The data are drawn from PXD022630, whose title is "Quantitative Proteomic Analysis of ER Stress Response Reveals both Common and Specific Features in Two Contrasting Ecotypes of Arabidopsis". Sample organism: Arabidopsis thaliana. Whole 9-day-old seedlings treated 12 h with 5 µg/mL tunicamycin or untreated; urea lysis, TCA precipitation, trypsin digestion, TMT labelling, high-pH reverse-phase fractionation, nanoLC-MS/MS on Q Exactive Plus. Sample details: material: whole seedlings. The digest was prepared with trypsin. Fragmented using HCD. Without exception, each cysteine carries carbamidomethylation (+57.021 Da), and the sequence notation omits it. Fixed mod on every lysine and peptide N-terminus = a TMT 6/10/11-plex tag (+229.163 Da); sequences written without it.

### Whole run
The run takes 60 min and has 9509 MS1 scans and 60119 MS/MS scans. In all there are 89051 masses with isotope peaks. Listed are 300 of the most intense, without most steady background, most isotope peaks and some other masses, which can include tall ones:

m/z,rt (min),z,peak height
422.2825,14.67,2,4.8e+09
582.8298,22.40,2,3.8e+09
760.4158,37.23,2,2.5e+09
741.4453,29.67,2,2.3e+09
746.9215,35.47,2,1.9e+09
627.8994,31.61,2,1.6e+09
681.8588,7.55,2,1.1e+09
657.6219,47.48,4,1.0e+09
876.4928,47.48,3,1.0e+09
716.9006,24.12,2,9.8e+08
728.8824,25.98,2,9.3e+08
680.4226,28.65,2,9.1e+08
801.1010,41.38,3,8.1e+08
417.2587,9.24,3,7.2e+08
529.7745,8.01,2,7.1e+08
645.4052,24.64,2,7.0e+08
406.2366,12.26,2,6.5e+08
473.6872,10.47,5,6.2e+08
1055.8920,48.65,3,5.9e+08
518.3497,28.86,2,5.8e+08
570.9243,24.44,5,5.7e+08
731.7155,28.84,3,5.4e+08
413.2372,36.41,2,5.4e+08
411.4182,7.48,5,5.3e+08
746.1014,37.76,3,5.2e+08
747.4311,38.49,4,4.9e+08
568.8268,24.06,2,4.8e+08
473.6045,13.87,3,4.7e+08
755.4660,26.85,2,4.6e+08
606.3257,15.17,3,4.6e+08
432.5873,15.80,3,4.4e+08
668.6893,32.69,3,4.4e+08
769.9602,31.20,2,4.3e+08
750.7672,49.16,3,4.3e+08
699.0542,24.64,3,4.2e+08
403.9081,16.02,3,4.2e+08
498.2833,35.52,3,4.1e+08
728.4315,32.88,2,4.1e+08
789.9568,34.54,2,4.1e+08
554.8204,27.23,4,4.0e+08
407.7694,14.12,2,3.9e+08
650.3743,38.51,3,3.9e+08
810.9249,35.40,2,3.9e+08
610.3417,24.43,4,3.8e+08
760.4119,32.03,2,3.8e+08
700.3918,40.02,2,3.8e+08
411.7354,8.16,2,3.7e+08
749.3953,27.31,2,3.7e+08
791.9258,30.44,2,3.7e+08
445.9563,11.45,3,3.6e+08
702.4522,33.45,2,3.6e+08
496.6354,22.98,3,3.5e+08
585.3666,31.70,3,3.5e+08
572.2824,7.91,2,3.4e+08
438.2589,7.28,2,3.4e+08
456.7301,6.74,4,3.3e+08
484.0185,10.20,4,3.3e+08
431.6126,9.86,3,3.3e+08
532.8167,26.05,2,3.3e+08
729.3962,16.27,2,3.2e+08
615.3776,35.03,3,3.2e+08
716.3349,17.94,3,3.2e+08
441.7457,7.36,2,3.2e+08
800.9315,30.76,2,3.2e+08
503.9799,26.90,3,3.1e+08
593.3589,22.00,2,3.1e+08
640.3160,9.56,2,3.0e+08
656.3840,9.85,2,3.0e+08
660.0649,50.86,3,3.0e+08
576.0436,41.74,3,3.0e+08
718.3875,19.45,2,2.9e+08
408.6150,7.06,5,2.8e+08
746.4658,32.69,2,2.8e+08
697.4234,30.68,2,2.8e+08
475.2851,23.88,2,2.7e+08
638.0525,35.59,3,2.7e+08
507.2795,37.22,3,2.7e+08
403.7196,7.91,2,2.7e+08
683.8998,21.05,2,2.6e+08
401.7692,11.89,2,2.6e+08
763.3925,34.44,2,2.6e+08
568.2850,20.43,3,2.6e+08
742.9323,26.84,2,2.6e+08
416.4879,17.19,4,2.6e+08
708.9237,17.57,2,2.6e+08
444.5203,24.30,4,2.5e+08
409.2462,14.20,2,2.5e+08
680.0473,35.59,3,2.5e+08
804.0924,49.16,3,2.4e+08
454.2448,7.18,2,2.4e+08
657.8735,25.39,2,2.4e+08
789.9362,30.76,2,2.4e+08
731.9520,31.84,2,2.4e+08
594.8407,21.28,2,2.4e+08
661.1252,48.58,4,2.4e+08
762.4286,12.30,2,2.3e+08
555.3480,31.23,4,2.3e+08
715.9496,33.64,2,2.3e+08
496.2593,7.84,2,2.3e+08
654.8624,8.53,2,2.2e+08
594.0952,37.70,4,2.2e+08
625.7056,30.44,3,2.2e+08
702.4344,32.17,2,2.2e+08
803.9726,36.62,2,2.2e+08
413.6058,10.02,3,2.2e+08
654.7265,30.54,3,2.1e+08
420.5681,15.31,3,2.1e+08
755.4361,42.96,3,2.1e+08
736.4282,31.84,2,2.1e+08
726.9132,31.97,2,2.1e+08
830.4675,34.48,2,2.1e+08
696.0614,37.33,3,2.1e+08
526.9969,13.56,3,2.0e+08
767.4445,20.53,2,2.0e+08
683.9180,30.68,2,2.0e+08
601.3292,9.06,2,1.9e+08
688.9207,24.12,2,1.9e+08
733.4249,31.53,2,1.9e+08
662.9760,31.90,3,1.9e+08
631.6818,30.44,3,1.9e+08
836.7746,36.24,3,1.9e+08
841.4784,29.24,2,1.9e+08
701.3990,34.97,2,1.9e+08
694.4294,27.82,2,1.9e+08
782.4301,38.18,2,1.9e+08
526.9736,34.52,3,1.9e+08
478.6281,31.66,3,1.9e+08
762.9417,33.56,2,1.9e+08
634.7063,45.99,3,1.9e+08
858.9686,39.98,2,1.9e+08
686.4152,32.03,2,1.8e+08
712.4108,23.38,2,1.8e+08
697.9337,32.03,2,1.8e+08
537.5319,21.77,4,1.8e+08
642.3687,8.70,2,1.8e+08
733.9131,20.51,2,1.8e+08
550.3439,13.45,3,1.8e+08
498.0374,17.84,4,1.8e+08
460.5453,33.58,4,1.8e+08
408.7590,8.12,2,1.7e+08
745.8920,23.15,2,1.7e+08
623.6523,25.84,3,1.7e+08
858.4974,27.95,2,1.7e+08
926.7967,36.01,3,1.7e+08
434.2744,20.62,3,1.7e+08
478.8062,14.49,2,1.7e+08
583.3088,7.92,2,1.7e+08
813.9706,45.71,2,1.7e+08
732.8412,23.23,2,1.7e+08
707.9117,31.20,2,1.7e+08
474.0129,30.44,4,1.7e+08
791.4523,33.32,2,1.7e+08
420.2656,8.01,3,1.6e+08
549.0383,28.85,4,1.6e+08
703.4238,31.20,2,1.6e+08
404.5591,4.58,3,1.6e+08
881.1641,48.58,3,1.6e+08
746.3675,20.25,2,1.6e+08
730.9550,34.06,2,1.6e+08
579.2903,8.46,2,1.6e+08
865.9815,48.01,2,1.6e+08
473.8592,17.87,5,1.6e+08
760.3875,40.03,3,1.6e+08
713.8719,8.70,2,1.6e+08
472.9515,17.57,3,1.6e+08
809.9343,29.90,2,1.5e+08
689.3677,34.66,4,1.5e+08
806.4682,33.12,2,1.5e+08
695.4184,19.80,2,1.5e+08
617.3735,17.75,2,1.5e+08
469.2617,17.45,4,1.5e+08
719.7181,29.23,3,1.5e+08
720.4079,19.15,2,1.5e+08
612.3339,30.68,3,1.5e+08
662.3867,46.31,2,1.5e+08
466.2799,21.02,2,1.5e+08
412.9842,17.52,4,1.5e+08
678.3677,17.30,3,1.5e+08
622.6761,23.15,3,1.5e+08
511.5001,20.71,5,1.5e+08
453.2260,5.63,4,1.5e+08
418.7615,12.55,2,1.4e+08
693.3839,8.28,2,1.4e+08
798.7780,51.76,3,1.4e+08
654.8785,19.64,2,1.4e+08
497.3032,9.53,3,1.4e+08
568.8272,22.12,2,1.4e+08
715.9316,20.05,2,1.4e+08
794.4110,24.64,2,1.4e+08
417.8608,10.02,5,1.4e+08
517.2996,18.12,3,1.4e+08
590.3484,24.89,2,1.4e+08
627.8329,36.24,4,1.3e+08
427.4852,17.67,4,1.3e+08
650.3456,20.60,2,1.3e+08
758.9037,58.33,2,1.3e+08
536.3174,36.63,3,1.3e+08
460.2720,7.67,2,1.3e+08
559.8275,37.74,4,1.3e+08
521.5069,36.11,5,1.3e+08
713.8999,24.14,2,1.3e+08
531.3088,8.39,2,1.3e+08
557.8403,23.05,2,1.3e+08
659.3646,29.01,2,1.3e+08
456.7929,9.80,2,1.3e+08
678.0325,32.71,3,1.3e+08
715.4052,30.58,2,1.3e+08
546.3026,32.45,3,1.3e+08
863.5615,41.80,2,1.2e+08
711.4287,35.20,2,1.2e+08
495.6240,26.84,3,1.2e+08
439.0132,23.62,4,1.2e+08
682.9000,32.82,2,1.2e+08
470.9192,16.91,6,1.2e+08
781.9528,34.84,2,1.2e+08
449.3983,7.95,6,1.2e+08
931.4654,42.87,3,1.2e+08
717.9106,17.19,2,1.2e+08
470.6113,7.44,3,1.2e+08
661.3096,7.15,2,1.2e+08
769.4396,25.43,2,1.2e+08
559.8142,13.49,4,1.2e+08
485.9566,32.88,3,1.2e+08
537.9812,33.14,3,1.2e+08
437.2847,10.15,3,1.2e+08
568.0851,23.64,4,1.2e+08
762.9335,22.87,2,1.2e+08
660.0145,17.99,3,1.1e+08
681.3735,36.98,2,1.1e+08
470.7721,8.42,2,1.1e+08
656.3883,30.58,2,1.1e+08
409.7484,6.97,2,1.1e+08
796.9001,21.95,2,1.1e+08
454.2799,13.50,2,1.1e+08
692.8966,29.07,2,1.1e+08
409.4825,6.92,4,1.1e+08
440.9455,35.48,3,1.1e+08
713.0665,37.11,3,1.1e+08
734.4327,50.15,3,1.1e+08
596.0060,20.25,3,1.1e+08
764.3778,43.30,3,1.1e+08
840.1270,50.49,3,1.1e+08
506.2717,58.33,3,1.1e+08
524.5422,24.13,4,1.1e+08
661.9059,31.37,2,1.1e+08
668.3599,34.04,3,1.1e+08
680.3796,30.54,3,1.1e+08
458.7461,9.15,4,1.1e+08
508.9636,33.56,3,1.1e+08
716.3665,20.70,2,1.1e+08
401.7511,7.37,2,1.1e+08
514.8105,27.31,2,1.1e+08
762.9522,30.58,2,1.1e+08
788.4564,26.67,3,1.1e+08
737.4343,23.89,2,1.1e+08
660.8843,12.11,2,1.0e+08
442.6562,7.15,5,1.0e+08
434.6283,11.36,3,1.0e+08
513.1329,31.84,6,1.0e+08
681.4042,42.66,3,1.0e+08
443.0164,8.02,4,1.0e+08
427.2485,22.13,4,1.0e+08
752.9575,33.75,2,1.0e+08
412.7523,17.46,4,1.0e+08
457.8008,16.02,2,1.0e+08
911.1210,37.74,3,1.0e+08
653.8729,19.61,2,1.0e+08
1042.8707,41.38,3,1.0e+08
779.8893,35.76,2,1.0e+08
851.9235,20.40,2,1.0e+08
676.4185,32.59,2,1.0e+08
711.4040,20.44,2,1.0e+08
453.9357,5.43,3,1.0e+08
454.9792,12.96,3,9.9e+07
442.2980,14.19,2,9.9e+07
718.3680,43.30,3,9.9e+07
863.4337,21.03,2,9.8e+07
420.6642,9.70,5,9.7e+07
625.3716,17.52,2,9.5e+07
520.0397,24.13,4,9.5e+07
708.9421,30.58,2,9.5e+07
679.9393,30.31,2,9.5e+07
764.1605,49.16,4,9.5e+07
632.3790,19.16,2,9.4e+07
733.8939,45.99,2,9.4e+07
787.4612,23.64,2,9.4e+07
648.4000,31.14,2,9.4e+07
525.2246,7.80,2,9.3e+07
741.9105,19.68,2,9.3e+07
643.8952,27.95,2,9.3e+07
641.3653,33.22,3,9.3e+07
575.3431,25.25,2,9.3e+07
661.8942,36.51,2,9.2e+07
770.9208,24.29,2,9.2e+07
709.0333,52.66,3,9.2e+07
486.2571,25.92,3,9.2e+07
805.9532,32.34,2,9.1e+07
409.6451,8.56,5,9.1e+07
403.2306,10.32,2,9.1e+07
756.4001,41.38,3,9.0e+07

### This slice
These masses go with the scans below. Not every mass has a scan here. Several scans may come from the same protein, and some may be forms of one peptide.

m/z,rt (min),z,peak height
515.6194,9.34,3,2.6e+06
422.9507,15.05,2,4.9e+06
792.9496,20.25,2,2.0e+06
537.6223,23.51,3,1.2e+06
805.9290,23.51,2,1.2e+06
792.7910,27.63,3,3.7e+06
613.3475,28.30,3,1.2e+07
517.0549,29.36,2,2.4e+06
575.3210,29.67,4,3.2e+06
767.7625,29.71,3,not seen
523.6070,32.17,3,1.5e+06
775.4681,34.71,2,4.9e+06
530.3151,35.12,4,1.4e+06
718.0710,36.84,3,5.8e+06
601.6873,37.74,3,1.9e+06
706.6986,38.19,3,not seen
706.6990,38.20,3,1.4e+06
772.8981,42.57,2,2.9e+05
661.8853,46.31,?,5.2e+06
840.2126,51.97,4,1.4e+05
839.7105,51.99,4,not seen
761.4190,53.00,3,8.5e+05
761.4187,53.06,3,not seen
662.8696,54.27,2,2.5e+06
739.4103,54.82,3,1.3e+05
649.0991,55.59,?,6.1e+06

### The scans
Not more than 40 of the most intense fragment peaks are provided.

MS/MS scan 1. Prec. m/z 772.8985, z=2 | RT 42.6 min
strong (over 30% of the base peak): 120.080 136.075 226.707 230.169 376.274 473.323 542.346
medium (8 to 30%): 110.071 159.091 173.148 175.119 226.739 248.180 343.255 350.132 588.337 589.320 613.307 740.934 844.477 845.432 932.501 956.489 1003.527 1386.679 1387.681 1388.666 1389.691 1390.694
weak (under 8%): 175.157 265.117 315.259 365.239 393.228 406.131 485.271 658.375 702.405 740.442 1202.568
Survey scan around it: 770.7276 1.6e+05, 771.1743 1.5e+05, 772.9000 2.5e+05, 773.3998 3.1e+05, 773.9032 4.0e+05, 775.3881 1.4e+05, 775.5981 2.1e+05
Peaks accounted for:
| m/z | ion |
|---|---|
| 175.119 | y1 +R |
| 613.307 | y5 |
| 956.489 | y8 +ITE |
| 1202.568 | y10 +MD |
| 343.255 | b1 +L |
| 589.320 | b3 +MD |
| 702.405 | b4 +I |
| 932.501 | b6 +TE |
| 1003.527 | b7 +A |
| 315.259 | a1 |
| 120.080 | Imm-F |
| 136.075 | Imm-Y |
| 230.169 | cleaved tag |
Interpretation: LMDITEAFGYR - 0.99
Protein: Protein YLS7 (YLS7, Q9FHM0) (or a close relative)

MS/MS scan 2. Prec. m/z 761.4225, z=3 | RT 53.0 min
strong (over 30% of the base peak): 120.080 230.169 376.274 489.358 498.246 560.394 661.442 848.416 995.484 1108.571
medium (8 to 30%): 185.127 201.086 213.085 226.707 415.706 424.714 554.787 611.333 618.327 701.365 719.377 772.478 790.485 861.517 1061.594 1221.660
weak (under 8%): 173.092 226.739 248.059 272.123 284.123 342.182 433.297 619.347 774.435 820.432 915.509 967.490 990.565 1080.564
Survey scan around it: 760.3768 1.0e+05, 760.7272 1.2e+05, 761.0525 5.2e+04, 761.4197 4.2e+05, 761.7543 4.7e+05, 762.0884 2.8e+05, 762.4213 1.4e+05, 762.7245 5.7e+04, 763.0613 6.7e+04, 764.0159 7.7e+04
Peaks accounted for:
| m/z | ion |
|---|---|
| 376.274 | y1 +K |
| 489.358 | y2 +L |
| 560.394 | y3 +A |
| 661.442 | y4 +T |
| 790.485 | y5 +E |
| 861.517 | y6 +A |
| 990.565 | y7 +E |
| 1061.594 | y8 +A |
| 618.327 | b4 |
| 719.377 | b5 +T |
| 848.416 | b6 +E |
| 995.484 | b7 +F |
| 1108.571 | b8 +I |
| 1221.660 | b9 +I |
| 772.478 | y5-H2O |
| 701.365 | b5-H2O |
| 820.432 | a6 |
| 967.490 | a7 |
| 1080.564 | a8 |
| 173.092 | int(TA) |
| 185.127 | int(IA) |
| 201.086 | int(AE) |
| 272.123 | int(AEA) |
| 120.080 | Imm-F |
| 230.169 | cleaved tag |
Interpretation: ASETTEFIIAEAETALK - 0.99
Protein: tRNA (guanine(37)-N1)-methyltransferase (AT9943_LOCUS13765, A0A7G2ERT9)

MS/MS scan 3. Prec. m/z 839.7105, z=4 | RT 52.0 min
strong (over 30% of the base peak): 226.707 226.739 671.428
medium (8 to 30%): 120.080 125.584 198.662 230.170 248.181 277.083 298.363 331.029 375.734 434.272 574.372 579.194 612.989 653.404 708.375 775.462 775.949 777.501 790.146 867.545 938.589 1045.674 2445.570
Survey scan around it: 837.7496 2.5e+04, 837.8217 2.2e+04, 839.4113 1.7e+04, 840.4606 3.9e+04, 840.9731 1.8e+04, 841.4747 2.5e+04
Peaks accounted for:
| m/z | ion |
|---|---|
| 574.372 | y3 +PTK |
| 1045.674 | y6 +GGK |
| 775.462 | y11²⁺ |
| 671.428 | b4 |
| 867.545 | b6 +PV |
| 938.589 | b7 +A |
| 653.404 | b4-H2O |
| 120.080 | Imm-F |
| 230.170 | cleaved tag |
Interpretation: INLTPVALM(+15.99)EATCFANTAFGGKPTK - 0.90
Protein: Glutathione reductase, cytosolic (At3g24170, P48641)

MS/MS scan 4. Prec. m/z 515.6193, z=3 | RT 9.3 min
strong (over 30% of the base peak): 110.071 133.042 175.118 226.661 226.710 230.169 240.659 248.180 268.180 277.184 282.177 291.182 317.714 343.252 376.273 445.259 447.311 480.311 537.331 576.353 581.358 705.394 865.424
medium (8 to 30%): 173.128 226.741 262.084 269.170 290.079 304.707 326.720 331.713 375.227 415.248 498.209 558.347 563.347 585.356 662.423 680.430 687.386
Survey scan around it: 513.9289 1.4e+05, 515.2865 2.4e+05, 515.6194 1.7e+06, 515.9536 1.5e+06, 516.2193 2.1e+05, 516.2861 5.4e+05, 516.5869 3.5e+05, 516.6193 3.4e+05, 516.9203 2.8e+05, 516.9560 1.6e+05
Peaks accounted for:
| m/z | ion |
|---|---|
| 376.273 | y1 +K |
| 447.311 | y2 +A |
| 576.353 | y3 +E |
| 705.394 | y4 +E |
| 865.424 | y5 +C |
| 343.252 | b1 +L |
| 480.311 | b2 +H |
| 240.659 | b2²⁺ |
| 581.358 | b3 +T |
| 291.182 | b3²⁺ |
| 680.430 | b4 +V |
| 558.347 | y3-H2O |
| 687.386 | y4-H2O |
| 563.347 | b3-H2O |
| 282.177 | b3-H2O²⁺ |
| 331.713 | b4-H2O²⁺ |
| 262.084 | int(CE-CO) |
| 290.079 | int(CE) |
| 498.209 | int(HTVC) |
| 110.071 | Imm-H |
| 133.042 | Imm-C(cam) |
| 230.169 | cleaved tag |
Interpretation: LHTVCEEAK - 0.99
Protein: Lipoyl synthase, mitochondrial (LIP1, Q9ZWT1)

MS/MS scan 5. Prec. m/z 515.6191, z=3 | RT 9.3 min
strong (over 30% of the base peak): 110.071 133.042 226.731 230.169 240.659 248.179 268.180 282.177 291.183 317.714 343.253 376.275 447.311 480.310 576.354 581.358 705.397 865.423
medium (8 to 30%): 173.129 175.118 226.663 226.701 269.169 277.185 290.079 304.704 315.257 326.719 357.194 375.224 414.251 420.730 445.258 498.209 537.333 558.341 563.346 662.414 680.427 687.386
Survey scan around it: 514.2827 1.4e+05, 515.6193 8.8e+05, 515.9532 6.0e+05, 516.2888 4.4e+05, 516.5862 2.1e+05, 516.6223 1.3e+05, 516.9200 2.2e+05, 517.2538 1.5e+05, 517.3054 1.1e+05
Same precursor as scan 4 and at about the same time. The peaks in common include that scan's b3, b3²⁺, b4, y1, y2, y3, y4 and y5.
Peaks accounted for:
| m/z | ion |
|---|---|
| 376.275 | y1 +K |
| 447.311 | y2 +A |
| 576.354 | y3 +E |
| 705.397 | y4 +E |
| 865.423 | y5 +C |
| 343.253 | b1 +L |
| 480.310 | b2 +H |
| 240.659 | b2²⁺ |
| 581.358 | b3 +T |
| 291.183 | b3²⁺ |
| 680.427 | b4 +V |
| 420.730 | b5²⁺ +C |
| 558.341 | y3-H2O |
| 687.386 | y4-H2O |
| 563.346 | b3-H2O |
| 282.177 | b3-H2O²⁺ |
| 662.414 | b4-H2O |
| 315.257 | a1 |
| 290.079 | int(CE) |
| 498.209 | int(HTVC) |
| 110.071 | Imm-H |
| 133.042 | Imm-C(cam) |
| 230.169 | cleaved tag |
Interpretation: LHTVCEEAK - 0.99
Protein: Lipoyl synthase, mitochondrial (LIP1, Q9ZWT1)

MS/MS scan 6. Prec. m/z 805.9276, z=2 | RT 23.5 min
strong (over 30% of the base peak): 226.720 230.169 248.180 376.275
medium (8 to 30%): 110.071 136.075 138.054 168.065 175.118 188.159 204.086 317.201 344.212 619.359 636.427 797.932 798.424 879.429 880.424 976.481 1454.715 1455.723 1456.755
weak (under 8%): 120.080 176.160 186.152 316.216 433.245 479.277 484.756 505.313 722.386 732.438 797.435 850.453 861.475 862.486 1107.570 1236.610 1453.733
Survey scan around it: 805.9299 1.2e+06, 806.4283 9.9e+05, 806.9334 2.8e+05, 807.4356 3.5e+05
Peaks accounted for:
| m/z | ion |
|---|---|
| 376.275 | y1 +K |
| 505.313 | y2 +E |
| 619.359 | y3 +N |
| 732.438 | y4 +I |
| 861.475 | y5 +E |
| 344.212 | b1 +N |
| 879.429 | b5 |
| 316.216 | a1 |
| 479.277 | a2 |
| 797.435 | p-NH3²⁺ |
| 136.075 | Imm-Y |
| 230.169 | cleaved tag |
Interpretation: NYGWEINEK - 0.99
Protein: Glutathione reductase, cytosolic (At3g24170, P48641)

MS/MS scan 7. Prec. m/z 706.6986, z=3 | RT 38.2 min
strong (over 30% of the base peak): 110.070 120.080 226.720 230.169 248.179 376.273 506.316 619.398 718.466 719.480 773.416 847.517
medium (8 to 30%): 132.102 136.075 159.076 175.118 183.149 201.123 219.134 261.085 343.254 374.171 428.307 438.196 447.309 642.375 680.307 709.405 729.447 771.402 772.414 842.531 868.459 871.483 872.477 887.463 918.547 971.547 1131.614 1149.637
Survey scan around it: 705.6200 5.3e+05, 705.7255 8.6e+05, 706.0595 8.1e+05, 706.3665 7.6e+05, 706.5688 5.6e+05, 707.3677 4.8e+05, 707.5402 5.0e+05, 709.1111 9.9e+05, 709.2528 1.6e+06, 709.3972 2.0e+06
Peaks accounted for:
| m/z | ion |
|---|---|
| 132.102 | y1 +L |
| 219.134 | y2 +S |
| 343.254 | b1 +L |
| 506.316 | b2 +Y |
| 619.398 | b3 +L |
| 718.466 | b4 +V |
| 847.517 | b5 +E |
| 918.547 | b6 +A |
| 1149.637 | b9 +SGS |
| 201.123 | y2-H2O |
| 1131.614 | b9-H2O |
| 438.196 | int(PPQD) |
| 680.307 | int(PPQDNQ) |
| 136.075 | Imm-Y |
| 230.169 | cleaved tag |
| 719.480 | b4 isotope |
Interpretation: LYLVEASGSPPQDNQASL - 0.99
Protein: Leucine carboxyl methyltransferase (Q9FMY9)

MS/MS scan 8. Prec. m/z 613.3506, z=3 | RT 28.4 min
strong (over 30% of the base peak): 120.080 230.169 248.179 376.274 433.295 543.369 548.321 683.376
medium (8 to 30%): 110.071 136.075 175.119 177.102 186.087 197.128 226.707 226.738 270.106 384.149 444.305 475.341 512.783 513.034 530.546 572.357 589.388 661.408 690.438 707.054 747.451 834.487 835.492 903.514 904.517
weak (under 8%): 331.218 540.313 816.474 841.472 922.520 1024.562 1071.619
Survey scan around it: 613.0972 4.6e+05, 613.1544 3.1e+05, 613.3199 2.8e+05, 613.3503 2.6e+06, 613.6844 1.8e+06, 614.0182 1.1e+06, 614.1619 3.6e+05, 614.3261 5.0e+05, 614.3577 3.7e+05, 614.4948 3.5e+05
Peaks accounted for:
| m/z | ion |
|---|---|
| 376.274 | y1 +K |
| 433.295 | y2 +G |
| 548.321 | y3 +N(+0.98) |
| 661.408 | y4 +I |
| 331.218 | b1 +T |
| 444.305 | b2 +I |
| 543.369 | b3 +V |
| 690.438 | b4 +F |
| 747.451 | b5 +G |
| 834.487 | b6 +S |
| 816.474 | b6-H2O |
| 903.514 | b7-H2O |
| 186.087 | int(GQ) |
| 120.080 | Imm-F |
| 230.169 | cleaved tag |
Interpretation: TIVFGSSAGQIN(+0.98)GK - 0.99
Protein: SKS6 (AXX17_At1g38570, A0A178W7S3)

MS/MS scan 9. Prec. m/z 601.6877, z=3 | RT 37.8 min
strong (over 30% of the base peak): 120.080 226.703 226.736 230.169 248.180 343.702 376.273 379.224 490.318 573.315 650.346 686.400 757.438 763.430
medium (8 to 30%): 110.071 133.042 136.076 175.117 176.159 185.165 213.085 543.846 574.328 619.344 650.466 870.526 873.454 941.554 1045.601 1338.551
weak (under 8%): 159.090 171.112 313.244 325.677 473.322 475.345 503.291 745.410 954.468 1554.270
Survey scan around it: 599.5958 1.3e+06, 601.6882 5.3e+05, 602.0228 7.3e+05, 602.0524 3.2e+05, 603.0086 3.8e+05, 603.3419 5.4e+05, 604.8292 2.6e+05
Peaks accounted for:
| m/z | ion |
|---|---|
| 376.273 | y1 +K |
| 490.318 | y2 +N |
| 650.346 | y3 +C |
| 325.677 | y3²⁺ |
| 763.430 | y4 +L |
| 573.315 | b5 |
| 686.400 | b6 +L |
| 757.438 | b7 +A |
| 870.526 | b8 +L |
| 941.554 | b9 +A |
| 745.410 | y4-H2O |
| 171.112 | int(AV) |
| 133.042 | Imm-C(cam) |
| 230.169 | cleaved tag |
| 574.328 | b5 isotope |
Interpretation: SAGGALALAVLCNK - 0.99
Protein: hypothetical protein (AT9943_LOCUS7265, A0A5S9WZS5)

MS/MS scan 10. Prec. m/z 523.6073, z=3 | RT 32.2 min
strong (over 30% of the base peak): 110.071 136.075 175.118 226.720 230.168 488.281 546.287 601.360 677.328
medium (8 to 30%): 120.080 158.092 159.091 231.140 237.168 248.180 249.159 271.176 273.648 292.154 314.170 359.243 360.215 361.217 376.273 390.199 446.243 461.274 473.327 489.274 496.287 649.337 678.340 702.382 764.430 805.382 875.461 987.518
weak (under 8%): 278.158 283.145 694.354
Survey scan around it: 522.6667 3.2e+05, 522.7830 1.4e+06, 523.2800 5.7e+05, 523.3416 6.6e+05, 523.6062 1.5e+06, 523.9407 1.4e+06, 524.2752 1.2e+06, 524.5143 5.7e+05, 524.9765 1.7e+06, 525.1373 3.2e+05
Peaks accounted for:
| m/z | ion |
|---|---|
| 175.118 | y1 +R |
| 359.243 | y3 +AI |
| 488.281 | y4 +E |
| 601.360 | y5 +L |
| 764.430 | y6 +Y |
| 390.199 | b1 +C |
| 489.274 | b2 +V |
| 546.287 | b3 +G |
| 677.328 | b4 +M |
| 805.382 | b5 +Q |
| 158.092 | y1-NH3 |
| 271.176 | y2-NH3 |
| 875.461 | y7-NH3 |
| 461.274 | a2 |
| 649.337 | a4 |
| 314.170 | int(LEA) |
| 136.075 | Imm-Y |
| 230.168 | cleaved tag |
| 678.340 | b4 isotope |
Interpretation: CVGMQYLEAIR - 0.99
Protein: N-acyl-aliphatic-L-amino acid amidohydrolase (F20D10.340, Q9SZM2)

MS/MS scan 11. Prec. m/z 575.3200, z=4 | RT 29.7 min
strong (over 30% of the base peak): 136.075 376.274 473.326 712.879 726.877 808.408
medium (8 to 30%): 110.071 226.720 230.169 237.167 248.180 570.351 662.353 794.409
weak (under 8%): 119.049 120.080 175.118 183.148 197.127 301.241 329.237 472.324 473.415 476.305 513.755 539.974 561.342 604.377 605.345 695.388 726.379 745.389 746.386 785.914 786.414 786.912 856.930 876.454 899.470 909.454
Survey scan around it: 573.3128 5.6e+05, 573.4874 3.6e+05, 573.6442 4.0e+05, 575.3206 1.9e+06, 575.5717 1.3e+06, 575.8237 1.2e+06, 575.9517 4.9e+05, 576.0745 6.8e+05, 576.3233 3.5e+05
Peaks accounted for:
| m/z | ion |
|---|---|
| 376.274 | y1 +K |
| 473.326 | y2 +P |
| 237.167 | y2²⁺ |
| 329.237 | b1 +V |
| 476.305 | b2 +F |
| 662.353 | b10²⁺ |
| 726.877 | b11²⁺ +E |
| 808.408 | b12²⁺ +Y |
| 856.930 | b13²⁺ +P |
| 301.241 | a1 |
| 120.080 | Imm-F |
| 136.075 | Imm-Y |
| 230.169 | cleaved tag |
Interpretation: VFTSSTSLRDEYPIPK - 0.99
Protein: SKS6 (AXX17_At1g38570, A0A178W7S3)

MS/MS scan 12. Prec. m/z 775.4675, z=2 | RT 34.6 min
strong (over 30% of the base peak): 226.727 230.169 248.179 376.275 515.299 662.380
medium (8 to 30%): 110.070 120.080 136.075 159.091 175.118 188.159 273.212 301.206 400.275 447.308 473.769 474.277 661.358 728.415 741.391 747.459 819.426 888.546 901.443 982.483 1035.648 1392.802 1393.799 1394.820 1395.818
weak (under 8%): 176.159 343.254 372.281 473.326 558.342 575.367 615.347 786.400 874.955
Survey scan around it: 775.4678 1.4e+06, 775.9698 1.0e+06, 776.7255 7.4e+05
Peaks accounted for:
| m/z | ion |
|---|---|
| 376.275 | y1 +K |
| 447.308 | y2 +A |
| 575.367 | y3 +Q |
| 1035.648 | y7 |
| 301.206 | b1 +A |
| 400.275 | b2 +V |
| 515.299 | b3 +D |
| 662.380 | b4 +F |
| 888.546 | b6 +II |
| 558.342 | y3-NH3 |
| 273.212 | a1 |
| 372.281 | a2 |
| 120.080 | Imm-F |
| 230.169 | cleaved tag |
Interpretation: AVDFIISQAK - 0.99
Protein: N-acyl-aliphatic-L-amino acid amidohydrolase (F20D10.340, Q9SZM2)

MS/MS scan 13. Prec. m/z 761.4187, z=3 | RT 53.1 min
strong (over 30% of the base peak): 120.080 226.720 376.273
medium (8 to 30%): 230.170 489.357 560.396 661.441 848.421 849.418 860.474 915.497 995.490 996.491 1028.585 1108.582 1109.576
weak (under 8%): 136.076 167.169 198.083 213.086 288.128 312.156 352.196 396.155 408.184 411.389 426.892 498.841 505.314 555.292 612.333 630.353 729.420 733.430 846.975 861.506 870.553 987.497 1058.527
Same precursor as scan 2 and at about the same time. Recurring here: scan 2's b6, b7, b8, y1, y2, y3, y4 and y6.
Peaks accounted for:
| m/z | ion |
|---|---|
| 376.273 | y1 +K |
| 489.357 | y2 +L |
| 560.396 | y3 +A |
| 661.441 | y4 +T |
| 861.506 | y6 +AE |
| 848.421 | b6 |
| 995.490 | b7 +F |
| 1108.582 | b8 +I |
| 120.080 | Imm-F |
| 230.170 | cleaved tag |
| 996.491 | b7 isotope |
Interpretation: ASETTEFIIAEAETALK - 0.99
Protein: tRNA (guanine(37)-N1)-methyltransferase (AT9943_LOCUS13765, A0A7G2ERT9)

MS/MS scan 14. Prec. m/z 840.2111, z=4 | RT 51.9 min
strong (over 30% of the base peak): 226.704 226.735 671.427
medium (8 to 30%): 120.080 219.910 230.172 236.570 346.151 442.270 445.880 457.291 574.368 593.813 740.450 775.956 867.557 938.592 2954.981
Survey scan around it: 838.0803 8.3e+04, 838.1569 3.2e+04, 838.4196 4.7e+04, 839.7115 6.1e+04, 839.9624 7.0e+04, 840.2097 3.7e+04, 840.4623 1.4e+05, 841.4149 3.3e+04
Peaks accounted for:
| m/z | ion |
|---|---|
| 574.368 | y3 +PTK |
| 457.291 | b2 +IN |
| 671.427 | b4 +LT |
| 867.557 | b6 +PV |
| 938.592 | b7 +A |
| 120.080 | Imm-F |
| 230.172 | cleaved tag |
Interpretation: INLTPVALM(+15.99)EATCFANTAFGGKPTK selected as M+2 - 0.45; alternatively INLTPVALM(+15.99)EATCFAN(+0.98)TAFGGKPTK selected as M+1 - 0.15
Protein: Glutathione reductase, cytosolic (At3g24170, P48641), if the peptide is right

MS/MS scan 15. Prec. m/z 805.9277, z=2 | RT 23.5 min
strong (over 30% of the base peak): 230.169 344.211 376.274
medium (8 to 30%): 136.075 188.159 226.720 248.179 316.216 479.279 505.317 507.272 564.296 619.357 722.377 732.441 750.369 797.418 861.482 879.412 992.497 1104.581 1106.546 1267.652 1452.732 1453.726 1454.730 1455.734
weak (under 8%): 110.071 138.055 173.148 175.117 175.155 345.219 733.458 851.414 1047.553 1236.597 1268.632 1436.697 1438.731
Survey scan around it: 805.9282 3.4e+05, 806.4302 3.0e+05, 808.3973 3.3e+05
The same precursor as scan 6 and at about the same time. Shared peaks include scan 6's b1, b5, y1, y2, y3, y4 and y5.
Peaks accounted for:
| m/z | ion |
|---|---|
| 376.274 | y1 +K |
| 505.317 | y2 +E |
| 619.357 | y3 +N |
| 732.441 | y4 +I |
| 861.482 | y5 +E |
| 1047.553 | y6 +W |
| 1104.581 | y7 +G |
| 1267.652 | y8 +Y |
| 344.211 | b1 +N |
| 507.272 | b2 +Y |
| 564.296 | b3 +G |
| 750.369 | b4 +W |
| 879.412 | b5 +E |
| 992.497 | b6 +I |
| 1106.546 | b7 +N |
| 316.216 | a1 |
| 479.279 | a2 |
| 722.377 | a4 |
| 851.414 | a5 |
| 797.418 | p-NH3²⁺ |
| 136.075 | Imm-Y |
| 230.169 | cleaved tag |
| 345.219 | b1 isotope |
Interpretation: NYGWEINEK - 0.99
Protein: Glutathione reductase, cytosolic (At3g24170, P48641)

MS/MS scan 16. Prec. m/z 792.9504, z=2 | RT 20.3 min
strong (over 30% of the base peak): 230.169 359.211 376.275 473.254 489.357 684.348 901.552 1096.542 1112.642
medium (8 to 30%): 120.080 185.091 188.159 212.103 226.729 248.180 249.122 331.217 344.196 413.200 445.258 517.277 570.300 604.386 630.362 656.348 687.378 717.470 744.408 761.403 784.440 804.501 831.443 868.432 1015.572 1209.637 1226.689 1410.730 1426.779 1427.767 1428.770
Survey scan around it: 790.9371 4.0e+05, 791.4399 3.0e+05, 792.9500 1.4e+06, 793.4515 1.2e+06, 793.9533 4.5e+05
Peaks accounted for:
| m/z | ion |
|---|---|
| 376.275 | y1 +K |
| 489.357 | y2 +L |
| 604.386 | y3 +D |
| 717.470 | y4 +L |
| 804.501 | y5 +S |
| 901.552 | y6 +P |
| 1112.642 | y8 +PN |
| 1226.689 | y9 +N |
| 359.211 | b1 +E |
| 473.254 | b2 +N |
| 570.300 | b3 +P |
| 684.348 | b4 +N |
| 868.432 | b6 +PS |
| 1096.542 | b8 +LD |
| 1209.637 | b9 +L |
| 331.217 | a1 |
| 445.258 | a2 |
| 656.348 | a4 |
| 784.440 | p-NH3²⁺ |
| 185.091 | int(PS) |
| 212.103 | int(NP) |
| 413.200 | int(PSLD) |
| 230.169 | cleaved tag |
Interpretation: ENPNPSLDLK - 0.99
Protein: hypothetical protein (AT9943_LOCUS7265, A0A5S9WZS5)

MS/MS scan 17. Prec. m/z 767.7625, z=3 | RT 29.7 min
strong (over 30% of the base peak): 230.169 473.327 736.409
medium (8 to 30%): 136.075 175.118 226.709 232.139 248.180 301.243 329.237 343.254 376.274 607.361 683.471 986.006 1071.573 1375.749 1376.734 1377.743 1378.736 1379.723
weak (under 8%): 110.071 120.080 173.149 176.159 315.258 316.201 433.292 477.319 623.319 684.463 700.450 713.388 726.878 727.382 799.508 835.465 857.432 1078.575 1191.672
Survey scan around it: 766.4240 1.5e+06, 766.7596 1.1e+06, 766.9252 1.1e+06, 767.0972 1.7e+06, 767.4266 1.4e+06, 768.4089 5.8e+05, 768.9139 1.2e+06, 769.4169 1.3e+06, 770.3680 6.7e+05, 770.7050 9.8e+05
Peaks accounted for:
| m/z | ion |
|---|---|
| 376.274 | y1 +K |
| 473.327 | y2 +P |
| 329.237 | b1 +V |
| 726.878 | b11²⁺ |
| 301.243 | a1 |
| 120.080 | Imm-F |
| 136.075 | Imm-Y |
| 230.169 | cleaved tag |
| 727.382 | b11²⁺ isotope |
Interpretation: VFTSSTSLRDEYPIPK selected as M+3 - 0.90
Protein: SKS6 (AXX17_At1g38570, A0A178W7S3)

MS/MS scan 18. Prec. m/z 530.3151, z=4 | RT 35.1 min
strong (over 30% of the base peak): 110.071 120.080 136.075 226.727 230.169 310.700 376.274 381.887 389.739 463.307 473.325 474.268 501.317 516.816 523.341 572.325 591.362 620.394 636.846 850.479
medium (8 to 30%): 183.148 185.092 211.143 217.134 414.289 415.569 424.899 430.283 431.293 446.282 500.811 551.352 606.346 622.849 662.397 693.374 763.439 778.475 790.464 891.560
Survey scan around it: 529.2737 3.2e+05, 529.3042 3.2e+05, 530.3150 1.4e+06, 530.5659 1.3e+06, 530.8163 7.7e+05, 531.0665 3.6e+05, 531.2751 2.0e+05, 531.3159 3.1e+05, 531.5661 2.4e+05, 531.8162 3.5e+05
Peaks accounted for:
| m/z | ion |
|---|---|
| 376.274 | y1 +K |
| 523.341 | y2 +F |
| 620.394 | y3 +P |
| 310.700 | y3²⁺ |
| 414.289 | b2 +IA |
| 551.352 | b3 +H |
| 778.475 | b5 +LN |
| 389.739 | b5²⁺ |
| 891.560 | b6 +L |
| 446.282 | b6²⁺ |
| 572.325 | b8²⁺ +HD |
| 381.887 | b8³⁺ |
| 636.846 | b9²⁺ +E |
| 424.899 | b9³⁺ |
| 183.148 | int(LP-CO) |
| 211.143 | int(LP) |
| 110.071 | Imm-H |
| 120.080 | Imm-F |
| 230.169 | cleaved tag |
Interpretation: IAHLNLHDELLPFK - 0.99
Protein: tRNA (guanine(37)-N1)-methyltransferase (AT9943_LOCUS13765, A0A7G2ERT9)

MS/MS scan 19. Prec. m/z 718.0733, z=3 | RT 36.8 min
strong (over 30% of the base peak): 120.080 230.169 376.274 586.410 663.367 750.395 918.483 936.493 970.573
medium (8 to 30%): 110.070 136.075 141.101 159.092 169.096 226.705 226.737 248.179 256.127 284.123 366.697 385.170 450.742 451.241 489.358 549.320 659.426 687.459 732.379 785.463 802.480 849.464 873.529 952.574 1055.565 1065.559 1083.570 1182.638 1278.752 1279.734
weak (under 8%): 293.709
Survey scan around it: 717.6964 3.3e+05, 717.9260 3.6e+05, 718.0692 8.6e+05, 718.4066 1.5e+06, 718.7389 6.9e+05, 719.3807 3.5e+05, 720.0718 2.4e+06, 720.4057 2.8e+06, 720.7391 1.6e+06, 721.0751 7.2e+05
Peaks accounted for:
| m/z | ion |
|---|---|
| 376.274 | y1 +K |
| 489.358 | y2 +L |
| 586.410 | y3 +P |
| 293.709 | y3²⁺ |
| 687.459 | y4 +T |
| 802.480 | y5 +D |
| 873.529 | y6 +A |
| 970.573 | y7 +P |
| 549.320 | b3 +YGV |
| 663.367 | b4 +N |
| 750.395 | b5 +S |
| 849.464 | b6 +V |
| 936.493 | b7 +S |
| 1083.570 | b8 +F |
| 1182.638 | b9 +V |
| 785.463 | y5-NH3 |
| 952.574 | y7-H2O |
| 732.379 | b5-H2O |
| 918.483 | b7-H2O |
| 1065.559 | b8-H2O |
| 1055.565 | a8 |
| 141.101 | int(PA-CO) |
| 169.096 | int(PA) |
| 284.123 | int(PAD) |
| 385.170 | int(PADT) |
| 120.080 | Imm-F |
| 136.075 | Imm-Y |
| 230.169 | cleaved tag |
Interpretation: YGVNSVSFVPADTPLK - 0.99
Protein: SKS6 (AXX17_At1g38570, A0A178W7S3)

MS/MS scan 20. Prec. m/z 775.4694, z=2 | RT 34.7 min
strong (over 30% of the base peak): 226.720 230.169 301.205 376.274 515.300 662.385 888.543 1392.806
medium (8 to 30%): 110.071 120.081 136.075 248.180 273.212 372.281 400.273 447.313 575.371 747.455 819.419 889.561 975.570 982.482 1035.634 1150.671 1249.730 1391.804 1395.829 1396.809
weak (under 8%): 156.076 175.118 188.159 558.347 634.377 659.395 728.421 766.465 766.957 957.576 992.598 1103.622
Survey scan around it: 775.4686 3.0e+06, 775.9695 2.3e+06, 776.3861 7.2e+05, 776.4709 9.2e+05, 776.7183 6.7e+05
Same precursor as scan 12 and at about the same time. The peaks in common include that scan's b1, b2, b3, b6, y1, y2, y3 and y7.
Peaks accounted for:
| m/z | ion |
|---|---|
| 376.274 | y1 +K |
| 447.313 | y2 +A |
| 575.371 | y3 +Q |
| 1035.634 | y7 |
| 1150.671 | y8 +D |
| 1249.730 | y9 +V |
| 301.205 | b1 +A |
| 400.273 | b2 +V |
| 515.300 | b3 +D |
| 888.543 | b6 +FII |
| 975.570 | b7 +S |
| 1103.622 | b8 +Q |
| 558.347 | y3-NH3 |
| 273.212 | a1 |
| 372.281 | a2 |
| 766.465 | p-H2O²⁺ |
| 766.957 | p-NH3²⁺ |
| 120.081 | Imm-F |
| 230.169 | cleaved tag |
| 889.561 | b6 isotope |
Interpretation: AVDFIISQAK - 0.99
Protein: N-acyl-aliphatic-L-amino acid amidohydrolase (F20D10.340, Q9SZM2)

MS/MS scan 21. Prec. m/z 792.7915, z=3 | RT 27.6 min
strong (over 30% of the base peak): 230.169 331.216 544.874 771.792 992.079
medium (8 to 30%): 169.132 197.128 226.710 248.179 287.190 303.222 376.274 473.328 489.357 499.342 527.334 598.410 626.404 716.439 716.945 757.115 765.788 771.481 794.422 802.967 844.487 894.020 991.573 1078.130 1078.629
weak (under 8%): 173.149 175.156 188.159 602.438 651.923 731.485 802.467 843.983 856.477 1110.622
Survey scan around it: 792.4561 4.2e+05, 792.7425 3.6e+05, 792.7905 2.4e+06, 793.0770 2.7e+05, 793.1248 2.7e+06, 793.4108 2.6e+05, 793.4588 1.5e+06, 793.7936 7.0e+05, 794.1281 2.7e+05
Peaks accounted for:
| m/z | ion |
|---|---|
| 376.274 | y1 +K |
| 489.357 | y2 +L |
| 602.438 | y3 +I |
| 731.485 | y4 +E |
| 544.874 | y5²⁺ +K |
| 651.923 | y7²⁺ +VD |
| 716.439 | y8²⁺ +E |
| 802.467 | y10²⁺ +GD |
| 331.216 | b1 +T |
| 527.334 | b3 +PV |
| 626.404 | b4 +V |
| 303.222 | a1 |
| 499.342 | a3 |
| 598.410 | a4 |
| 230.169 | cleaved tag |
| 716.945 | y8²⁺ isotope |
| 802.967 | y10²⁺ isotope |
Interpretation: TPVVM(+15.99)GDEVDKEILK - 0.99
Protein: T-complex protein 1 subunit zeta 2 (CCT6B, Q8L7N0)

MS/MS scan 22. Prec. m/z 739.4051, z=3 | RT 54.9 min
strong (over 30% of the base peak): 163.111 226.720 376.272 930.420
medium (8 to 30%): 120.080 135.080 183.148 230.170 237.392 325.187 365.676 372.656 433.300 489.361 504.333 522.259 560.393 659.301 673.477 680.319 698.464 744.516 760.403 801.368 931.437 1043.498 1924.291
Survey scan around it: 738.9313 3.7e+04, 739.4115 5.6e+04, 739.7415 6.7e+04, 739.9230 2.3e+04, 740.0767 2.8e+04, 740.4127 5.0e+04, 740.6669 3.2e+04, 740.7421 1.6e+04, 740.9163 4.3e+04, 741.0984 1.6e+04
Peaks accounted for:
| m/z | ion |
|---|---|
| 376.272 | y1 +K |
| 489.361 | y2 +L |
| 560.393 | y3 +A |
| 673.477 | y4 +I |
| 744.516 | y5 +A |
| 659.301 | b4 |
| 801.368 | b6 +AA |
| 930.420 | b7 +E |
| 1043.498 | b8 +I |
| 230.170 | cleaved tag |
| 931.437 | b7 isotope |
Interpretation: CGPDAAEIMQGIAIALK - 0.99
Protein: Glutathione reductase, cytosolic (At3g24170, P48641)

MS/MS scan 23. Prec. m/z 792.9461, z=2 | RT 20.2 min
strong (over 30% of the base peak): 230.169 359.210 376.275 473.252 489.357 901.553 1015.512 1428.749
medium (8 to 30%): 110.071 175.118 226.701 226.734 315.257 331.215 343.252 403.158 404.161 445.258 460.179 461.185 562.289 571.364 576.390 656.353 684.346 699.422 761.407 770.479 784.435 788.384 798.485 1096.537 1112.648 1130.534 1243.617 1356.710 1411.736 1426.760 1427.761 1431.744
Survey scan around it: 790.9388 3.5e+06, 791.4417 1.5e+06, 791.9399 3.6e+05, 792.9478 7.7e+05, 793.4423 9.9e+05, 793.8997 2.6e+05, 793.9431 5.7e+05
Same precursor as scan 16 and at about the same time. The peaks in common include scan 16's b1, b2, b4, b8, y1, y2, y6 and y8.
Peaks accounted for:
| m/z | ion |
|---|---|
| 376.275 | y1 +K |
| 489.357 | y2 +L |
| 901.553 | y6 |
| 1112.648 | y8 +PN |
| 359.210 | b1 +E |
| 473.252 | b2 +N |
| 684.346 | b4 +PN |
| 1096.537 | b8 |
| 331.215 | a1 |
| 445.258 | a2 |
| 656.353 | a4 |
| 784.435 | p-NH3²⁺ |
| 230.169 | cleaved tag |
Interpretation: ENPNPSLDLK - 0.90
Protein: hypothetical protein (AT9943_LOCUS7265, A0A5S9WZS5)
Likely interfering peptide: LIDQVPESNSVR (2+), giving y1 175.118, y5 562.289, b3 571.364, b4 699.422, y7 788.384, b5 798.485, y9 1015.512, y10 1130.534, y11 1243.617, b11 1411.736

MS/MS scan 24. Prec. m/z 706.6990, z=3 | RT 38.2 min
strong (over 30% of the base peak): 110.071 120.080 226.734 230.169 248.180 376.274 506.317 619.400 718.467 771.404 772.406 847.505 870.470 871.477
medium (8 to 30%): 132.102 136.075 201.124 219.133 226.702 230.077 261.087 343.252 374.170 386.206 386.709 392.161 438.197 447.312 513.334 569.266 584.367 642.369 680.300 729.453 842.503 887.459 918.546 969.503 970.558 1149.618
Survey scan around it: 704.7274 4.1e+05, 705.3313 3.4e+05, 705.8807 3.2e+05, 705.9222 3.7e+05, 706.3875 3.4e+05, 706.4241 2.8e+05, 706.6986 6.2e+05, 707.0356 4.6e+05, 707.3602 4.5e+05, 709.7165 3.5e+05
Same precursor as scan 7 and at about the same time. Shared peaks include scan 7's b2, b3, b4, b5, b6, b9, y1 and y2.
Peaks accounted for:
| m/z | ion |
|---|---|
| 132.102 | y1 +L |
| 219.133 | y2 +S |
| 343.252 | b1 +L |
| 506.317 | b2 +Y |
| 619.400 | b3 +L |
| 718.467 | b4 +V |
| 847.505 | b5 +E |
| 918.546 | b6 +A |
| 1149.618 | b9 +SGS |
| 201.124 | y2-H2O |
| 438.197 | int(PPQD) |
| 680.300 | int(PPQDNQ) |
| 136.075 | Imm-Y |
| 230.169 | cleaved tag |
Interpretation: LYLVEASGSPPQDNQASL - 0.99
Protein: Leucine carboxyl methyltransferase (Q9FMY9)

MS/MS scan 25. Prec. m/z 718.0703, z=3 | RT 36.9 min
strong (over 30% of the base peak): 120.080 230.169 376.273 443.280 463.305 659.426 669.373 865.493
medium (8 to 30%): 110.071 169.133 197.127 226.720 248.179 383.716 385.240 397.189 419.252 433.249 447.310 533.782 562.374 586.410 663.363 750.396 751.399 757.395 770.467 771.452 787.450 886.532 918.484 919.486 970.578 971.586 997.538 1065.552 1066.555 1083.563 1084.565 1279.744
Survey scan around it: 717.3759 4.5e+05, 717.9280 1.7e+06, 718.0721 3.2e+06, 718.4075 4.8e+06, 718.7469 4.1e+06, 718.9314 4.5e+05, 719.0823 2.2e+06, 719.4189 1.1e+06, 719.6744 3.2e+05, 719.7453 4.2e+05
The same precursor as scan 19 and at about the same time. The peaks in common include that scan's b4, b5, b8, y1, y3 and y7.
Peaks accounted for:
| m/z | ion |
|---|---|
| 376.273 | y1 +K |
| 586.410 | y3 +PL |
| 970.578 | y7 |
| 663.363 | b4 |
| 750.396 | b5 +S |
| 1083.563 | b8 +VSF |
| 918.484 | b7-H2O |
| 1065.552 | b8-H2O |
| 433.249 | int(VSFV) |
| 120.080 | Imm-F |
| 230.169 | cleaved tag |
| 1066.555 | b8-H2O isotope |
| 1084.565 | b8 isotope |
Interpretation: YGVNSVSFVPADTPLK - 0.90
Protein: SKS6 (AXX17_At1g38570, A0A178W7S3)

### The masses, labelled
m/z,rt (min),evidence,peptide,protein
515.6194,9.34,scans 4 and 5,LHTVCEEAK,LIP1
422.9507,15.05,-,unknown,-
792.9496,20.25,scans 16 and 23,ENPNPSLDLK,hypothetical protein (A0A5S9WZS5)
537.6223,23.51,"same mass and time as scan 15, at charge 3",NYGWEINEK,At3g24170
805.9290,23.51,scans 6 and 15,NYGWEINEK,At3g24170
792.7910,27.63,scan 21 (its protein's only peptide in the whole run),TPVVM(+15.99)GDEVDKEILK,CCT6B (rests on one peptide)
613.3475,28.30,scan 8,TIVFGSSAGQIN(+0.98)GK,SKS6 (A0A178W7S3)
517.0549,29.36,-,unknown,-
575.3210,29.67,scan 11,VFTSSTSLRDEYPIPK,SKS6 (A0A178W7S3)
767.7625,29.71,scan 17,VFTSSTSLRDEYPIPK selected as M+3,SKS6 (A0A178W7S3)
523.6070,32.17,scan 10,CVGMQYLEAIR,F20D10.340
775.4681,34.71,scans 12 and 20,AVDFIISQAK,F20D10.340
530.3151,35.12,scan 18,IAHLNLHDELLPFK,tRNA (guanine(37)-N1)-methyltransferase (A0A7G2ERT9)
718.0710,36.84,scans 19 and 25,YGVNSVSFVPADTPLK,SKS6 (A0A178W7S3)
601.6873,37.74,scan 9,SAGGALALAVLCNK,hypothetical protein (A0A5S9WZS5)
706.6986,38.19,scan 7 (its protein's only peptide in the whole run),LYLVEASGSPPQDNQASL,Leucine carboxyl methyltransferase (Q9FMY9) (rests on one peptide)
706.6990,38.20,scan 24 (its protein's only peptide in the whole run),LYLVEASGSPPQDNQASL,Leucine carboxyl methyltransferase (Q9FMY9) (rests on one peptide)
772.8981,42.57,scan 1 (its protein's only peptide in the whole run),LMDITEAFGYR,YLS7 (or a close relative) (rests on one peptide)
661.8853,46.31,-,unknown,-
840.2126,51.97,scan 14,INLTPVALM(+15.99)EATCFANTAFGGKPTK selected as M+2 (only a guess),"At3g24170, if the peptide is right"
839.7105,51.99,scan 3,INLTPVALM(+15.99)EATCFANTAFGGKPTK,At3g24170
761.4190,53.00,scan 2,ASETTEFIIAEAETALK,tRNA (guanine(37)-N1)-methyltransferase (A0A7G2ERT9)
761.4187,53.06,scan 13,ASETTEFIIAEAETALK,tRNA (guanine(37)-N1)-methyltransferase (A0A7G2ERT9)
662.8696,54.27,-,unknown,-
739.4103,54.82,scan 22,CGPDAAEIMQGIAIALK,At3g24170
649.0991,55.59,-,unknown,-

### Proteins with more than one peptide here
- Scans 2, 13 and 18: 2 peptides of tRNA (guanine(37)-N1)-methyltransferase (AT9943_LOCUS13765, A0A7G2ERT9). These scans cover residues 137-150 and 430-446 of its 770 residues.
- Scans 3, 6, 15 and 22: 3 peptides of Glutathione reductase, cytosolic (At3g24170, P48641). These scans cover residues 99-107, 343-367 and 441-457 of its 499 residues. Scan 14 may belong here too.
- Scans 8, 11, 17, 19 and 25: 3 peptides of SKS6 (AXX17_At1g38570, A0A178W7S3). These scans cover residues 350-363, 366-381 and 511-526 of its 542 residues.
- Scans 9, 16 and 23: 2 peptides of hypothetical protein (AT9943_LOCUS7265, A0A5S9WZS5). These scans cover residues 57-66 and 85-98 of its 129 residues.
- Scans 10, 12 and 20: 2 peptides of N-acyl-aliphatic-L-amino acid amidohydrolase (F20D10.340, Q9SZM2). These scans cover residues 46-55 and 128-138 of its 753 residues.